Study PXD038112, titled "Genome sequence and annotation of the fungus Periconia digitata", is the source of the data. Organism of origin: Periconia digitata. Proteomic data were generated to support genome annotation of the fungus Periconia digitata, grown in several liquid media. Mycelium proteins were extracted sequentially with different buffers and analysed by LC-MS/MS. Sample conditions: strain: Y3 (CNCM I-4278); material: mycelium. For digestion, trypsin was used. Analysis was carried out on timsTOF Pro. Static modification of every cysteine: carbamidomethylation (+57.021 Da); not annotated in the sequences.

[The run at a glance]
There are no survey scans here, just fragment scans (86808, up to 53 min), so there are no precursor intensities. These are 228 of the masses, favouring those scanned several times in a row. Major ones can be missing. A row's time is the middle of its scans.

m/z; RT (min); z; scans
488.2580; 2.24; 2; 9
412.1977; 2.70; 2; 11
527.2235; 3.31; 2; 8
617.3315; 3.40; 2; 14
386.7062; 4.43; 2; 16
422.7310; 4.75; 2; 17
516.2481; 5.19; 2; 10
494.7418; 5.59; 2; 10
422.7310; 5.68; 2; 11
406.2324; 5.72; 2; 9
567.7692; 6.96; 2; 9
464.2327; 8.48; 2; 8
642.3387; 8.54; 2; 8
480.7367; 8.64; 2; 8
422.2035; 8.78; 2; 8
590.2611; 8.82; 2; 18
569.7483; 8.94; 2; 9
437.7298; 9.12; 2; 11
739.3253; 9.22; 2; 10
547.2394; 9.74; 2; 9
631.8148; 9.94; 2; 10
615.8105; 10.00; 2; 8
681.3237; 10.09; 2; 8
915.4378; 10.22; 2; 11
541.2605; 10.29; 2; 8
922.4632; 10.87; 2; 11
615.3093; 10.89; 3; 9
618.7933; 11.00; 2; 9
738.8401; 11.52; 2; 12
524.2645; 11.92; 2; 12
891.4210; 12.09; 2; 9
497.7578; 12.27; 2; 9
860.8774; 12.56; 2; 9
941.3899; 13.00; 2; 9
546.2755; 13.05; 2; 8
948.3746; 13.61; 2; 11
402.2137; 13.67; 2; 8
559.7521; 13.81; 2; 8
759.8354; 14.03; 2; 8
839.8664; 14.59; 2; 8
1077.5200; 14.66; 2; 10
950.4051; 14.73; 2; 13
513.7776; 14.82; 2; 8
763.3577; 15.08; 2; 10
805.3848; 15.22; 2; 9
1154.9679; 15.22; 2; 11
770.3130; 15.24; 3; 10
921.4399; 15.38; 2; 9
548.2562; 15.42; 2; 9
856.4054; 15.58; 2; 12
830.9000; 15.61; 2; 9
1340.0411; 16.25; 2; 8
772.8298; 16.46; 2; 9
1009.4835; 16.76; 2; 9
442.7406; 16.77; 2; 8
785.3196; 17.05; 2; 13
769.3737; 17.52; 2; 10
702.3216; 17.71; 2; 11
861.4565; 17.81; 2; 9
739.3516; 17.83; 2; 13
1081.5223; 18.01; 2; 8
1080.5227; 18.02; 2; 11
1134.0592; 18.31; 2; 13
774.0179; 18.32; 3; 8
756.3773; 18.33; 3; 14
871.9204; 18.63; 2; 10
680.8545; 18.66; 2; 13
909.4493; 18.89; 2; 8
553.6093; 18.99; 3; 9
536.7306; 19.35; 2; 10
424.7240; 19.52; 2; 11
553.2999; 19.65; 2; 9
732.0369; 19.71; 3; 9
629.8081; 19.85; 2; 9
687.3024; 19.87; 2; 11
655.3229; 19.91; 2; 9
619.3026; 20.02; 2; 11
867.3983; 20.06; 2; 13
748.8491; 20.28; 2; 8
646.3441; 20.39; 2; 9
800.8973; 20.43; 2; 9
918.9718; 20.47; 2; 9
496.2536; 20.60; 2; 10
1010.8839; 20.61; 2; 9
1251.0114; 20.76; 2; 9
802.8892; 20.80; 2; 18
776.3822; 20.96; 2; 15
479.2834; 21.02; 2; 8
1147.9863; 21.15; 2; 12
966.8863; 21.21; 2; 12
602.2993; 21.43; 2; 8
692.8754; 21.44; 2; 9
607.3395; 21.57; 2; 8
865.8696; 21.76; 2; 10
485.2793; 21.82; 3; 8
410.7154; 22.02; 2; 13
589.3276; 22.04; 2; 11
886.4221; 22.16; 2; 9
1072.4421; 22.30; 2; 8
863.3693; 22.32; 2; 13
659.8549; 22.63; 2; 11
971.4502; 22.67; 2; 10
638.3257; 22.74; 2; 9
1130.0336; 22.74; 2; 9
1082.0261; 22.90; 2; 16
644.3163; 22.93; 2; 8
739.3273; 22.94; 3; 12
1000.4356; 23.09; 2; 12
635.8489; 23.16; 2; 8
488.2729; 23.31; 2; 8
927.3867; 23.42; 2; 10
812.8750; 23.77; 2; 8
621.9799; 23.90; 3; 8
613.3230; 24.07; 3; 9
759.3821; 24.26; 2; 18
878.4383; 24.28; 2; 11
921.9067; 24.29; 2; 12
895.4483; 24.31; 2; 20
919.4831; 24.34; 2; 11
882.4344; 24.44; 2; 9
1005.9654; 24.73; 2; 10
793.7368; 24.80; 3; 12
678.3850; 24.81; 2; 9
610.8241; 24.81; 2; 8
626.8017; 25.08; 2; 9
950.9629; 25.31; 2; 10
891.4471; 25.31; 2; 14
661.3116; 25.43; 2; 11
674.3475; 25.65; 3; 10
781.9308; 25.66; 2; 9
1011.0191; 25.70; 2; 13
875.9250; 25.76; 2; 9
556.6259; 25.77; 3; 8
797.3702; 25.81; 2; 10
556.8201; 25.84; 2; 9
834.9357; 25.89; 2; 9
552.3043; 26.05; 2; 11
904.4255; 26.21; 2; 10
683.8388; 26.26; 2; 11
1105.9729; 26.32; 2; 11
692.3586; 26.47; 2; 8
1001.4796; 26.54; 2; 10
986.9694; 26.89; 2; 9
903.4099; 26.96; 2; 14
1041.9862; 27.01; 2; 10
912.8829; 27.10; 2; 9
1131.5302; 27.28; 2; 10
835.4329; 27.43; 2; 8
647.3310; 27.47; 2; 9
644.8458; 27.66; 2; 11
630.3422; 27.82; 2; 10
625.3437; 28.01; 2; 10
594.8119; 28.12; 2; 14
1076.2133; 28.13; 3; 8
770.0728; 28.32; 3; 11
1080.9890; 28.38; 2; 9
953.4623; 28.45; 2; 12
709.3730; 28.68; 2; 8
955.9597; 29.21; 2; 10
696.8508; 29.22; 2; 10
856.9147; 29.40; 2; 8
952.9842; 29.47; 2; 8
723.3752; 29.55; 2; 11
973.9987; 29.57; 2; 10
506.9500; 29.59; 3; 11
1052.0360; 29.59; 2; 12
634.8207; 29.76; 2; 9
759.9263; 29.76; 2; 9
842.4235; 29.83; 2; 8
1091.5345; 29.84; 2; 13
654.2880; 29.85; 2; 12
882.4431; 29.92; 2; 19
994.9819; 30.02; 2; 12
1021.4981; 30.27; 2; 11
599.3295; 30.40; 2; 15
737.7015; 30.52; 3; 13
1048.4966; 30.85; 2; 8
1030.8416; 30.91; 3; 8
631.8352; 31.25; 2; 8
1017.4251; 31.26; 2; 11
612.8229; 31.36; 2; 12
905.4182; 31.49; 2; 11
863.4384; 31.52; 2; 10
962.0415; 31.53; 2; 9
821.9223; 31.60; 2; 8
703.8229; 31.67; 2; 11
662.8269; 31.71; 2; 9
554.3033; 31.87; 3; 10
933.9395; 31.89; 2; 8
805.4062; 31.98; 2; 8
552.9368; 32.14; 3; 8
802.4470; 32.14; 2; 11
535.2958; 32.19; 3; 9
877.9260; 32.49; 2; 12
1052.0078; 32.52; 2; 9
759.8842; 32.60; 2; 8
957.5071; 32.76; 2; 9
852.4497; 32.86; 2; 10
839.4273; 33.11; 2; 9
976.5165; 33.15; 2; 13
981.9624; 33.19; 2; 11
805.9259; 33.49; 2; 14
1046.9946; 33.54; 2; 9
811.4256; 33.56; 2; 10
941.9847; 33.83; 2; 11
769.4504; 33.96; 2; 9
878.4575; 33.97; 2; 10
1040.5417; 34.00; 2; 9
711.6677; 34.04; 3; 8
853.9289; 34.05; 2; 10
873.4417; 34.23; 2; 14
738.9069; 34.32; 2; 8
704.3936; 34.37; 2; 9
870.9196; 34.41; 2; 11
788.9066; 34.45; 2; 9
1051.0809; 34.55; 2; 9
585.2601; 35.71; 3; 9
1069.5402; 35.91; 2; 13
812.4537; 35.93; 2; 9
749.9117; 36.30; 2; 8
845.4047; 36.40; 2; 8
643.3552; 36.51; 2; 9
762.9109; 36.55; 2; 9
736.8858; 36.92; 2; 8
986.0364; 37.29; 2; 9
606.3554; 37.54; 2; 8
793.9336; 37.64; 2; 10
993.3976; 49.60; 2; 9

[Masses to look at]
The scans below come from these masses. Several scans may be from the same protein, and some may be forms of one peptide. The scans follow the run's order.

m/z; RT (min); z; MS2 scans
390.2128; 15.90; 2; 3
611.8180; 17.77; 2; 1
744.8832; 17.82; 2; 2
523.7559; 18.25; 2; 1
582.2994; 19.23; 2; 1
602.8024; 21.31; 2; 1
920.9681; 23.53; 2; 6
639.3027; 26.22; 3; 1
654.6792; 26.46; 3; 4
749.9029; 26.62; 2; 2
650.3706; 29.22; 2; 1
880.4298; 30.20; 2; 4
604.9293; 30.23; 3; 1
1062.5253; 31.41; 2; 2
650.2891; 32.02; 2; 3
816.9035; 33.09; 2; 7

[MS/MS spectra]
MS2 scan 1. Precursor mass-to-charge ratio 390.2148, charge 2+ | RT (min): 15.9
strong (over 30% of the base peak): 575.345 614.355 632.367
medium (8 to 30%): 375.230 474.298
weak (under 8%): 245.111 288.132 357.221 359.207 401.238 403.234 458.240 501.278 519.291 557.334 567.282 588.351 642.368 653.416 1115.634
Peak assignments: y(3)+ +LSR = 375.230, y(4)+ +V = 474.298, y(5)+ +T = 575.345, y(6)+ +G = 632.367, y(3)-H2O+ = 357.221, y(5)-H2O+ = 557.334, y(6)-H2O+ = 614.355, b(3)-H2O+ = 288.132, internal TVLS = 401.238
Matches:
  FGTVLSR (strong, 85%)
Source protein: FCH domain-containing protein (PDIGIT_LOCUS7632, A0A9W4UGQ2)

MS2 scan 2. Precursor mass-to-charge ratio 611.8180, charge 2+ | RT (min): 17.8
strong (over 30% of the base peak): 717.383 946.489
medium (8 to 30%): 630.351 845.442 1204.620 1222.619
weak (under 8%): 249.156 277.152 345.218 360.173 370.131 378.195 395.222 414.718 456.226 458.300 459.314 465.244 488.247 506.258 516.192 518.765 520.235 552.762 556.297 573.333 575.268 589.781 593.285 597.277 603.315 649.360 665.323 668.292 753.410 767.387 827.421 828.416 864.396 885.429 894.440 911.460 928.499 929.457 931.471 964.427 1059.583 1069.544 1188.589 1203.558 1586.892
Peak assignments: y(3)+ +AVR = 345.218, y(4)+ +I = 458.300, y(5)+ +D = 573.333, y(6)+ +G = 630.351, y(7)+ +S = 717.383, y(8)+ +Q = 845.442, y(9)+ +T = 946.489, y(10)+ +I = 1059.583, b(2)+ +YI = 277.152, b(3)+ +T = 378.195, b(4)+ +Q = 506.258, b(5)+ +S = 593.285, y(5)-NH3+ = 556.297, y(8)-H2O+ = 827.421, y(8)-NH3+ = 828.416, y(8)-NH3++ = 414.718, y(9)-H2O+ = 928.499, y(9)-NH3+ = 929.457, y(9)-NH3++ = 465.244, b(4)-H2O+ = 488.247, b(5)-H2O+ = 575.268, a(2)+ = 249.156, precursor-NH3++ = 603.315
Matches:
  YITQSGDIAVR (very strong, 99%)
Source protein: MHD domain-containing protein (PDIGIT_LOCUS3014, A0A9W4U982)

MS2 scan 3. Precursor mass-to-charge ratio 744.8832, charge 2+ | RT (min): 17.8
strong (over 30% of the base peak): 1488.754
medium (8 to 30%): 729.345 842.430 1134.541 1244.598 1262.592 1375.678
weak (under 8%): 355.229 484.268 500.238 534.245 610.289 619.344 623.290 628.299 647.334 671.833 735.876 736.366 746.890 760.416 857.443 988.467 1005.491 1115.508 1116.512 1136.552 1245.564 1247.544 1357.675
Peak assignments: y(4)+ = 500.238, y(5)+ +Q = 628.299, y(6)+ +T = 729.345, y(7)+ +I = 842.430, y(8)+ +Y = 1005.491, y(9)+ +E = 1134.541, y(10)+ +Q = 1262.592, y(11)+ +L = 1375.678, b(3)+ +ILQ = 355.229, b(4)+ +E = 484.268, b(5)+ +Y = 647.334, b(6)+ +I = 760.416, b(11)++ = 671.833, y(5)-H2O+ = 610.289, y(8)-NH3+ = 988.467, y(9)-H2O+ = 1116.512, y(10)-NH3+ = 1245.564, y(10)-NH3++ = 623.290, y(11)-H2O+ = 1357.675, a(5)+ = 619.344, precursor-H2O++ = 735.876, precursor-NH3++ = 736.366, precursor+ = 1488.754
Matches:
  ILQEYITQESHK (very strong, 99%)
Source protein: MHD domain-containing protein (PDIGIT_LOCUS3014, A0A9W4U982)

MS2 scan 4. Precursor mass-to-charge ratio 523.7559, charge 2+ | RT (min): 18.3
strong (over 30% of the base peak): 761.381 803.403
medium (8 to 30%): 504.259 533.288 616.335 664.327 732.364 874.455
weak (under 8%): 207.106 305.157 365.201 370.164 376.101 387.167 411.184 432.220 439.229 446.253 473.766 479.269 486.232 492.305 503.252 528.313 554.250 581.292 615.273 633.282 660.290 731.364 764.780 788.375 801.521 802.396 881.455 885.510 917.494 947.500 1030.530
Peak assignments: y(4)+ = 446.253, y(5)+ +S = 533.288, y(6)+ +M = 664.327, y(7)+ +P = 761.381, y(8)+ +I = 874.455, internal PMSA = 387.167, internal PMSAV = 486.232, internal PMSAVE = 615.273
Matches:
  GDIPMSAVEK (very strong, 99%)
Source protein: MHD domain-containing protein (PDIGIT_LOCUS3014, A0A9W4U982)
Looks chimeric with: ELADLAQER (2+), giving y(4)+ = 503.252, y(5)+ = 616.335, y(6)+ = 731.364, y(7)+ = 802.396

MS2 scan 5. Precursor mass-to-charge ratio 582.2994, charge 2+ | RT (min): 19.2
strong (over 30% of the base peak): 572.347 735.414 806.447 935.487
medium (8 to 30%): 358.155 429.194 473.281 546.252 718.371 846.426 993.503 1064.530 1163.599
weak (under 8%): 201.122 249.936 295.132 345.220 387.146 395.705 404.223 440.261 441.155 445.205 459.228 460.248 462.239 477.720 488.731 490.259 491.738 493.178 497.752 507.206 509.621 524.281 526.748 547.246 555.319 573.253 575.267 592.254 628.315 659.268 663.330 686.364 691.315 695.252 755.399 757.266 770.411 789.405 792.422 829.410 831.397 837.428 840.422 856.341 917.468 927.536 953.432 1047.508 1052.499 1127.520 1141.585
Peak assignments: y(3)+ +GLR = 345.220, y(4)+ +Q = 473.281, y(5)+ +V = 572.347, y(6)+ +Y = 735.414, y(7)+ +A = 806.447, y(8)+ +E = 935.487, y(9)+ +E = 1064.530, b(3)+ +VEE = 358.155, b(4)+ +A = 429.194, b(5)+ +Y = 592.254, b(6)+ +V = 691.315, y(5)-NH3+ = 555.319, y(6)-NH3+ = 718.371, y(7)-NH3+ = 789.405, y(8)-H2O+ = 917.468, y(9)-NH3+ = 1047.508, a(2)+ = 201.122, a(6)+ = 663.330, precursor+ = 1163.599
Matches:
  VEEAYVQGLR (very strong, 99%)
Source protein: FCH domain-containing protein (PDIGIT_LOCUS7632, A0A9W4UGQ2)

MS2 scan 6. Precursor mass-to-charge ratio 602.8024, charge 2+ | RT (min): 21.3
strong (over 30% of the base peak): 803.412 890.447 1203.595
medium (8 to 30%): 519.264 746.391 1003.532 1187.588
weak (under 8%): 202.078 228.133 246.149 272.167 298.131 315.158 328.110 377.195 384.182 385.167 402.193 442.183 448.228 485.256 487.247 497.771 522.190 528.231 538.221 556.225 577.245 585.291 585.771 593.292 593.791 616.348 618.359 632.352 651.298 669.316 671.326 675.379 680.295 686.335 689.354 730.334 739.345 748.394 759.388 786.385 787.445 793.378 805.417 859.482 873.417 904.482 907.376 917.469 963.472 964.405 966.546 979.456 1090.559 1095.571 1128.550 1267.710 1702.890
Peak assignments: y(2)+ +AR = 246.149, y(3)+ +M = 377.195, y(4)+ +A = 448.228, y(5)+ +A = 519.264, y(6)+ +L = 632.352, y(7)+ +N = 746.391, y(8)+ +G = 803.412, y(9)+ +S = 890.447, y(10)+ +I = 1003.532, b(2)+ +SN = 202.078, b(3)+ +I = 315.158, b(4)+ +S = 402.193, b(7)+ +GNL = 686.335, y(8)-NH3+ = 786.385, y(9)-NH3+ = 873.417, b(4)-H2O+ = 384.182, b(4)-NH3+ = 385.167, b(5)-NH3+ = 442.183, b(6)-NH3+ = 556.225, b(7)-NH3+ = 669.316, precursor-H2O++ = 593.791, internal NI = 228.133
Matches:
  SNISGNLAAMAR (very strong, 98%)
Source protein: FCH domain-containing protein (PDIGIT_LOCUS7632, A0A9W4UGQ2)

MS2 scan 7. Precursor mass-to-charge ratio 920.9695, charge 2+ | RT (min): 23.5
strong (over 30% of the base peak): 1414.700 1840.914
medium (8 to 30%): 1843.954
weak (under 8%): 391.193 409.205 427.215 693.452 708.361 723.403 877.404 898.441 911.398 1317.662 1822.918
Peak assignments: y(12)+ = 1317.662, y(13)+ +P = 1414.700, b(4)+ = 427.215, b(4)-H2O+ = 409.205
Matches:
  EPLSPPPPAEPQVEPEK (weak, 60%)
Source protein: FCH domain-containing protein (PDIGIT_LOCUS7632, A0A9W4UGQ2), if the peptide is right

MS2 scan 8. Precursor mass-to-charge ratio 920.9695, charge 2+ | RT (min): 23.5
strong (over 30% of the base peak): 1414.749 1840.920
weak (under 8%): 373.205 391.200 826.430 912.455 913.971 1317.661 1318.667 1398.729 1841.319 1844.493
Peak assignments: y(3)+ +PEK = 373.205, y(7)+ = 826.430, y(12)+ = 1317.661, y(13)+ +P = 1414.749, precursor-NH3++ = 912.455, y(12)+ isotope = 1318.667
Matches:
  EPLSPPPPAEPQVEPEK (strong, 90%)
Source protein: FCH domain-containing protein (PDIGIT_LOCUS7632, A0A9W4UGQ2)

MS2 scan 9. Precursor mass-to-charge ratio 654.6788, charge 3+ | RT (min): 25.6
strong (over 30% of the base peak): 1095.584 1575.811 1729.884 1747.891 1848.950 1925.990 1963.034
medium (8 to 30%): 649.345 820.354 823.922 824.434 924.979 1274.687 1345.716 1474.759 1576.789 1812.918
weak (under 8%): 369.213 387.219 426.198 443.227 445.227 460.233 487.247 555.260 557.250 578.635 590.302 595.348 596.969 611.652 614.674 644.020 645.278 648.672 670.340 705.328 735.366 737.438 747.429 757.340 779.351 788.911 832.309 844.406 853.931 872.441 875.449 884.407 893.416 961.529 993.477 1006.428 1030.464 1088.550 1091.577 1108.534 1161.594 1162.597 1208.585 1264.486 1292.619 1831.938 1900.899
Peak assignments: y(6)+ = 737.438, y(8)+ +SH = 961.529, y(10)+ +AE = 1161.594, y(11)+ +I = 1274.687, y(12)+ +A = 1345.716, y(13)+ +E = 1474.759, y(14)+ +T = 1575.811, y(15)++ +A = 823.922, y(16)+ +T = 1747.891, y(17)+ +T = 1848.950, y(17)++ = 924.979, b(4)+ = 387.219, b(11)+ = 1088.550, y(16)-H2O+ = 1729.884, y(17)-NH3+ = 1831.938, b(4)-H2O+ = 369.213, b(7)-H2O+ = 670.340, precursor-H2O+++ = 648.672
Matches:
  ITTATEAIAESHHLLAQR (very strong, 99%)
Source protein: FCH domain-containing protein (PDIGIT_LOCUS7632, A0A9W4UGQ2)
Looks chimeric with: EATWDDFPNGR (2+), giving y(5)+ = 590.302, y(6)+ = 705.328, y(7)+ = 820.354, y(8)+ = 1006.428

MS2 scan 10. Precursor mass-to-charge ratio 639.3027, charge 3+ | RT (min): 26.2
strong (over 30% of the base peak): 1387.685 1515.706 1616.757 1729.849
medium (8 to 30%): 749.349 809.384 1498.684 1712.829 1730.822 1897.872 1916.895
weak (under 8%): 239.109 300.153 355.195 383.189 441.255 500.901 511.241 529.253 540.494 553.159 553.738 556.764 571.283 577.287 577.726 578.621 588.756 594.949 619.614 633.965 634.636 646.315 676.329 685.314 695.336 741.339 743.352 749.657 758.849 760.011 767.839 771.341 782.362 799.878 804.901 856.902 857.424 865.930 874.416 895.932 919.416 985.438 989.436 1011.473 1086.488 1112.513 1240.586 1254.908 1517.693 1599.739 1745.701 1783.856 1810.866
Peak assignments: y(5)+ = 646.315, y(7)+ +EV = 874.416, y(8)+ +H = 1011.473, y(9)+ +T = 1112.513, y(9)++ = 556.764, y(10)+ +Q = 1240.586, y(11)+ +F = 1387.685, y(12)+ +Q = 1515.706, y(13)+ +T = 1616.757, y(14)+ +L = 1729.849, y(14)+++ = 577.287, b(3)+ +DAL = 300.153, b(5)+ +TQ = 529.253, b(6)+ +F = 676.329, y(11)-H2O++ = 685.314, y(12)-NH3+ = 1498.684, y(12)-H2O++ = 749.349, y(13)-NH3+ = 1599.739, y(13)-H2O++ = 799.878, y(14)-NH3+ = 1712.829, y(14)-NH3++ = 856.902, y(15)-NH3+ = 1783.856, b(4)-H2O+ = 383.189, b(5)-H2O+ = 511.241
Matches:
  DALTQFQTHEVDQVER (very strong, 99%)
Source protein: FCH domain-containing protein (PDIGIT_LOCUS7632, A0A9W4UGQ2)

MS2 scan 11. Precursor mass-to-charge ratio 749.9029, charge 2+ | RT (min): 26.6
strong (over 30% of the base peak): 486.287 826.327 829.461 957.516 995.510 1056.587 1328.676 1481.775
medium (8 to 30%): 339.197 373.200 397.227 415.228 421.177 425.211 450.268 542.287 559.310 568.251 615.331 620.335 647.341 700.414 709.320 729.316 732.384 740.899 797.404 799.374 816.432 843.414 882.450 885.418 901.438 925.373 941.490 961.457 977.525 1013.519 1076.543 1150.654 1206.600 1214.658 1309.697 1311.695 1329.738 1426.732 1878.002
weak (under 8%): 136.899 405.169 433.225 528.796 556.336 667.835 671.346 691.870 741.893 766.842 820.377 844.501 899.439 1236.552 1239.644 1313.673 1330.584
Peak assignments: y(4)+ = 486.287, y(6)+ +TI = 700.414, y(7)+ +E = 829.461, y(7)++ = 415.228, y(8)+ +Q = 957.516, y(9)+ +V = 1056.587, y(9)++ = 528.796, y(11)+ +GT = 1214.658, y(12)+ +N = 1328.676, b(6)+ = 542.287, b(10)+ = 1013.519, b(5)-H2O+ = 425.211, b(10)-H2O+ = 995.510, precursor-H2O++ = 740.899
Matches:
  AVNGTVQETIPELK (very strong, 99%)
Source protein: FCH domain-containing protein (PDIGIT_LOCUS7632, A0A9W4UGQ2)

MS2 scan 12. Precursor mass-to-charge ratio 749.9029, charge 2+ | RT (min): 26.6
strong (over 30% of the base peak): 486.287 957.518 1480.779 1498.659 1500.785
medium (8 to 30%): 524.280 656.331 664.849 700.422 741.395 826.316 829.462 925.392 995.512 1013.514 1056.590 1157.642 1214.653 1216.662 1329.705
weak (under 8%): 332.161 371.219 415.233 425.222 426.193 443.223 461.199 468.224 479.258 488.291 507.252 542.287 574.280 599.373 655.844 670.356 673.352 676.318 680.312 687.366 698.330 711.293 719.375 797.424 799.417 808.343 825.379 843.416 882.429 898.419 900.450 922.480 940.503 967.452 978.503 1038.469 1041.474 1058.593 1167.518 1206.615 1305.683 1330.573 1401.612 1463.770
The same precursor as scan 11 and at about the same time. The peaks in common include scan 11's b(10)+, y(4)+, y(6)+, y(7)+, y(7)++, y(8)+, y(9)+ and y(11)+.
Peak assignments: y(4)+ = 486.287, y(5)+ +I = 599.373, y(6)+ +T = 700.422, y(7)+ +E = 829.462, y(7)++ = 415.233, y(8)+ +Q = 957.518, y(8)++ = 479.258, y(9)+ +V = 1056.590, y(10)+ +T = 1157.642, y(11)+ +G = 1214.653, y(12)++ +N = 664.849, b(5)+ = 443.223, b(6)+ +V = 542.287, b(7)+ +Q = 670.356, b(9)+ +ET = 900.450, b(10)+ +I = 1013.514, y(8)-NH3+ = 940.503, y(12)-H2O++ = 655.844, y(12)-NH3++ = 656.331, b(5)-H2O+ = 425.222, b(5)-NH3+ = 426.193, b(6)-H2O+ = 524.280, b(9)-H2O+ = 882.429, b(10)-H2O+ = 995.512, precursor-NH3++ = 741.395
Matches:
  AVNGTVQETIPELK (very strong, 99%)
Source protein: FCH domain-containing protein (PDIGIT_LOCUS7632, A0A9W4UGQ2)

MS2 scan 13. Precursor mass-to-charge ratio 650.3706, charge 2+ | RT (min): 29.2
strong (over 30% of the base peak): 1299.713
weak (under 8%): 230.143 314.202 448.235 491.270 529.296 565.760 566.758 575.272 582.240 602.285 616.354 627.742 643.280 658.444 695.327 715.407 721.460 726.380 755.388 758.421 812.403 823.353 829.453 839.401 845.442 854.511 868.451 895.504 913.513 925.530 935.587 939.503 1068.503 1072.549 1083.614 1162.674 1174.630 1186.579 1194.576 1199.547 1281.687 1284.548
Peak assignments: y(6)+ = 658.444, y(10)+ = 1162.674, b(6)+ = 755.388, b(7)+ +L = 868.451, b(8)+ +A = 939.503
Matches:
  HNNLYLLALTK (strong, 90%)
Source protein: MHD domain-containing protein (PDIGIT_LOCUS3014, A0A9W4U982)

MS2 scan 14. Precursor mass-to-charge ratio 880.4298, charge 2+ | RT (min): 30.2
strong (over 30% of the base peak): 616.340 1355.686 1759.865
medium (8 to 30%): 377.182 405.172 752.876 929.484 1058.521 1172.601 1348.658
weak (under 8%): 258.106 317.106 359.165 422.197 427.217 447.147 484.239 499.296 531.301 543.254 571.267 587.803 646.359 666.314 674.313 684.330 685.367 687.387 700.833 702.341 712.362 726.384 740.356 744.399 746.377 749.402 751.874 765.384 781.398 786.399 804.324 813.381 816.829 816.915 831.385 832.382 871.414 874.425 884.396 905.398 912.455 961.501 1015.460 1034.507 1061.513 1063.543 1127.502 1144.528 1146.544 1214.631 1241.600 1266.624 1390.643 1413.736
Peak assignments: y(5)+ = 616.340, y(6)+ +Q = 744.399, y(8)+ +AN = 929.484, y(9)+ +E = 1058.521, y(12)+ +PSI = 1355.686, y(13)++ +F = 751.874, b(3)+ +EAG = 258.106, b(4)+ +F = 405.172, b(7)+ +PSI = 702.341, b(8)+ +E = 831.385, b(11)+ +ANQ = 1144.528, y(8)-NH3+ = 912.455, y(11)-NH3+ = 1241.600, b(7)-H2O+ = 684.330, b(8)-H2O+ = 813.381, b(9)-H2O+ = 884.396, b(11)-NH3+ = 1127.502, a(4)+ = 377.182, precursor-H2O++ = 871.414, internal PSIE = 427.217
Matches:
  EAGFPSIEANQPPQFK (strong, 90%)
Source protein: FCH domain-containing protein (PDIGIT_LOCUS7632, A0A9W4UGQ2)

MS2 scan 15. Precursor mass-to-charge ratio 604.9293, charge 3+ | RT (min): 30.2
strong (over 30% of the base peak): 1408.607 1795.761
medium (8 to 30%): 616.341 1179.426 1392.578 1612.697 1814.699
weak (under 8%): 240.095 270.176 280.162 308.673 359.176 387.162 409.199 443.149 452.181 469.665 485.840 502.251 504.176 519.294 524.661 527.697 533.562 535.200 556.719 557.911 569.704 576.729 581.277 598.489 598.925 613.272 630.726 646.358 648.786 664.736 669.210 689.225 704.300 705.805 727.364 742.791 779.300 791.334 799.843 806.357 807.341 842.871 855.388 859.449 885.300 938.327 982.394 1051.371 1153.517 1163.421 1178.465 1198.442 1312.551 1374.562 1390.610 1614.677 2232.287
Peak assignments: y(4)+ = 519.294, y(5)+ +P = 616.341, y(5)++ = 308.673, y(12)+ = 1408.607, y(14)+ +GF = 1612.697, y(12)-H2O+ = 1390.610, b(3)-H2O+ = 240.095, b(4)-H2O+ = 387.162, b(10)-H2O+ = 1051.371, b(11)-H2O+ = 1179.426, precursor-H2O+++ = 598.925
Matches:
  EAGFPSIEANQPPQFK and an iron(III) ion in place of three protons (+52.911 Da), position not fixed by the fragments (weak, 40%)
Source protein: FCH domain-containing protein (PDIGIT_LOCUS7632, A0A9W4UGQ2), if the peptide is right

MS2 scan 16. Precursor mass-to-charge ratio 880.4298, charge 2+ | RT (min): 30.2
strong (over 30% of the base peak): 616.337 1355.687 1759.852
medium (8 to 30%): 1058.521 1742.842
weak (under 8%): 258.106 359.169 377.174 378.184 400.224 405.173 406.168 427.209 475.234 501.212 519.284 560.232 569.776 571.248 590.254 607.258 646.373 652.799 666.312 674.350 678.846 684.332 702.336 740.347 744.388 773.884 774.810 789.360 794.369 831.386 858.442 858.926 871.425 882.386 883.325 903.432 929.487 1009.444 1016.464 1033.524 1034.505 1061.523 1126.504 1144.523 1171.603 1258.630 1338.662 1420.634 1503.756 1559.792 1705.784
The same precursor as scan 14 and at about the same time. Recurring here: scan 14's b(7)+, b(8)+, b(11)+, y(5)+, y(6)+, y(8)+, y(9)+ and y(12)+.
Peak assignments: y(4)+ = 519.284, y(5)+ +P = 616.337, y(6)+ +Q = 744.388, y(7)+ +N = 858.442, y(8)+ +A = 929.487, y(9)+ +E = 1058.521, y(10)+ +I = 1171.603, y(11)+ +S = 1258.630, y(12)+ +P = 1355.687, y(14)+ +GF = 1559.792, b(3)+ +EAG = 258.106, b(4)+ +F = 405.173, b(7)+ +PSI = 702.336, b(8)+ +E = 831.386, b(10)+ +AN = 1016.464, b(11)+ +Q = 1144.523, y(12)-NH3+ = 1338.662, b(6)-H2O+ = 571.248, b(7)-H2O+ = 684.332, b(11)-H2O+ = 1126.504, a(7)+ = 674.350, precursor-H2O++ = 871.425, precursor+ = 1759.852
Matches:
  EAGFPSIEANQPPQFK (very strong, 99%)
Source protein: FCH domain-containing protein (PDIGIT_LOCUS7632, A0A9W4UGQ2)

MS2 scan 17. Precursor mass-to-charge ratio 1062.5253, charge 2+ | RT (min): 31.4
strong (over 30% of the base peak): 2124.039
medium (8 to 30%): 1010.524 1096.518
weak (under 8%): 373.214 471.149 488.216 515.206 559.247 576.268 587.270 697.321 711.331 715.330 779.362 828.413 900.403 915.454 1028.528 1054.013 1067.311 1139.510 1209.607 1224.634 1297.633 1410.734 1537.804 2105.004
Peak assignments: y(3)+ +TPR = 373.214, y(8)+ = 900.403, y(10)+ +PV = 1096.518, y(11)+ +I = 1209.607, y(14)+ +QIS = 1537.804, b(5)+ = 488.216, b(6)+ +V = 587.270, b(7)+ +Q = 715.330, b(8)+ +I = 828.413, b(9)+ +S = 915.454, b(10)+ +I = 1028.528, b(12)+ +PV = 1224.634, b(7)-H2O+ = 697.321, b(10)-H2O+ = 1010.524, precursor-NH3++ = 1054.013, precursor+ = 2124.039
Matches:
  STANNVQISIPVPEDADTPR (strong, 90%)
Source protein: MHD domain-containing protein (PDIGIT_LOCUS3014, A0A9W4U982)

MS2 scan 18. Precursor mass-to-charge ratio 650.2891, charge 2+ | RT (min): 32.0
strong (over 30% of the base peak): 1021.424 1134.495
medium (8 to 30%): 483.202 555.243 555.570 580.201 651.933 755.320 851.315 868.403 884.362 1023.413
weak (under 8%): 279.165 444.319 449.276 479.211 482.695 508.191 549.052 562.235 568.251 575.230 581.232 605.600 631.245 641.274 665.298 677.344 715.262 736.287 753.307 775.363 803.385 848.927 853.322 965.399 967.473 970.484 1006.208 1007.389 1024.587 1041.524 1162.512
Peak assignments: y(2)+ +IF = 279.165, y(4)+ +LG = 449.276, y(11)+ = 1162.512, b(5)+ = 562.235, b(7)+ +SS = 736.287, b(8)+ +D = 851.315, b(9)++ +L = 482.695, b(10)+ +G = 1021.424, b(11)+ +I = 1134.495, b(6)-H2O+ = 631.245
Matches:
  HPPDDSSDLGIF (very strong, 99%)
Source protein: FCH domain-containing protein (PDIGIT_LOCUS7632, A0A9W4UGQ2)

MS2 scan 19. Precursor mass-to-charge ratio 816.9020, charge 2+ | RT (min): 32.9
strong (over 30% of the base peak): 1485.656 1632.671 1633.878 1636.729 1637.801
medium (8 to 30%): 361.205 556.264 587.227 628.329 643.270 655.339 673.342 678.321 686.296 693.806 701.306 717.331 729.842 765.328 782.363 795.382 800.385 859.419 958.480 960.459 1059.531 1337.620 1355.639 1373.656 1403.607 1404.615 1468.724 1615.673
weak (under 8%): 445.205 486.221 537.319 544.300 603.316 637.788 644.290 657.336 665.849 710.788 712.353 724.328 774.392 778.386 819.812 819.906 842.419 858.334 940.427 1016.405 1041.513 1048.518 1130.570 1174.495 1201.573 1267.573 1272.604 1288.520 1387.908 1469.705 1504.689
Peak assignments: y(3)+ +TIQ = 361.205, y(7)+ = 774.392, y(9)+ +GE = 960.459, y(10)+ +V = 1059.531, y(11)+ +A = 1130.570, b(8)+ = 673.342, b(10)+ +GE = 859.419, b(11)+ +V = 958.480, b(13)+ +EN = 1201.573, b(14)+ +A = 1272.604, b(15)+ +T = 1373.656, y(10)-H2O+ = 1041.513, b(7)-H2O+ = 556.264, b(8)-H2O+ = 655.339, b(9)-H2O+ = 712.353, b(15)-H2O+ = 1355.639, b(16)-H2O+ = 1468.724, b(16)-NH3+ = 1469.705
Matches:
  ASSVASAVGEVENATIQ (very strong, 99%)
Source protein: FCH domain-containing protein (PDIGIT_LOCUS7632, A0A9W4UGQ2)

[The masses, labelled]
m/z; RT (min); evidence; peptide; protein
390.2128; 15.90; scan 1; FGTVLSR; FCH domain-containing protein (A0A9W4UGQ2)
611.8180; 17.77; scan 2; YITQSGDIAVR; MHD domain-containing protein (A0A9W4U982)
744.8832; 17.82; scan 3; ILQEYITQESHK; MHD domain-containing protein (A0A9W4U982)
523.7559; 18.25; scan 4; GDIPMSAVEK; MHD domain-containing protein (A0A9W4U982)
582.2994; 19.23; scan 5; VEEAYVQGLR; FCH domain-containing protein (A0A9W4UGQ2)
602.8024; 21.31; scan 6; SNISGNLAAMAR; FCH domain-containing protein (A0A9W4UGQ2)
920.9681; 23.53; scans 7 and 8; EPLSPPPPAEPQVEPEK; FCH domain-containing protein (A0A9W4UGQ2)
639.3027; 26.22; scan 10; DALTQFQTHEVDQVER; FCH domain-containing protein (A0A9W4UGQ2)
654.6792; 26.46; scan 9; ITTATEAIAESHHLLAQR; FCH domain-containing protein (A0A9W4UGQ2)
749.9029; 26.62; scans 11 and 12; AVNGTVQETIPELK; FCH domain-containing protein (A0A9W4UGQ2)
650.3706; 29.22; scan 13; HNNLYLLALTK; MHD domain-containing protein (A0A9W4U982)
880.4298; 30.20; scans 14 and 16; EAGFPSIEANQPPQFK; FCH domain-containing protein (A0A9W4UGQ2)
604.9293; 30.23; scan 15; EAGFPSIEANQPPQFK plus an iron(III) ion in place of three protons (+52.911 Da), site not determined (only a guess); FCH domain-containing protein (A0A9W4UGQ2), if the peptide is right
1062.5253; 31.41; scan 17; STANNVQISIPVPEDADTPR; MHD domain-containing protein (A0A9W4U982)
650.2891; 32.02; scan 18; HPPDDSSDLGIF; FCH domain-containing protein (A0A9W4UGQ2)
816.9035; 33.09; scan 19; ASSVASAVGEVENATIQ; FCH domain-containing protein (A0A9W4UGQ2)

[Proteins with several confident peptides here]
- Scans 1, 5, 6, 8, 9, 10, 11, 12, 14, 16, 18 and 19: 10 peptides of FCH domain-containing protein (PDIGIT_LOCUS7632, A0A9W4UGQ2). These scans cover residues 48-57, 63-74, 81-98, 121-132, 153-169, 194-209, 299-305, 378-408 and 429-444 of its 499 residues. Scans 7 and 15 may belong here too.
- Scans 2, 3, 4, 13 and 17: 5 peptides of MHD domain-containing protein (PDIGIT_LOCUS3014, A0A9W4U982). These scans cover residues 22-31, 62-72, 130-141, 305-324 and 431-441 of its 447 residues.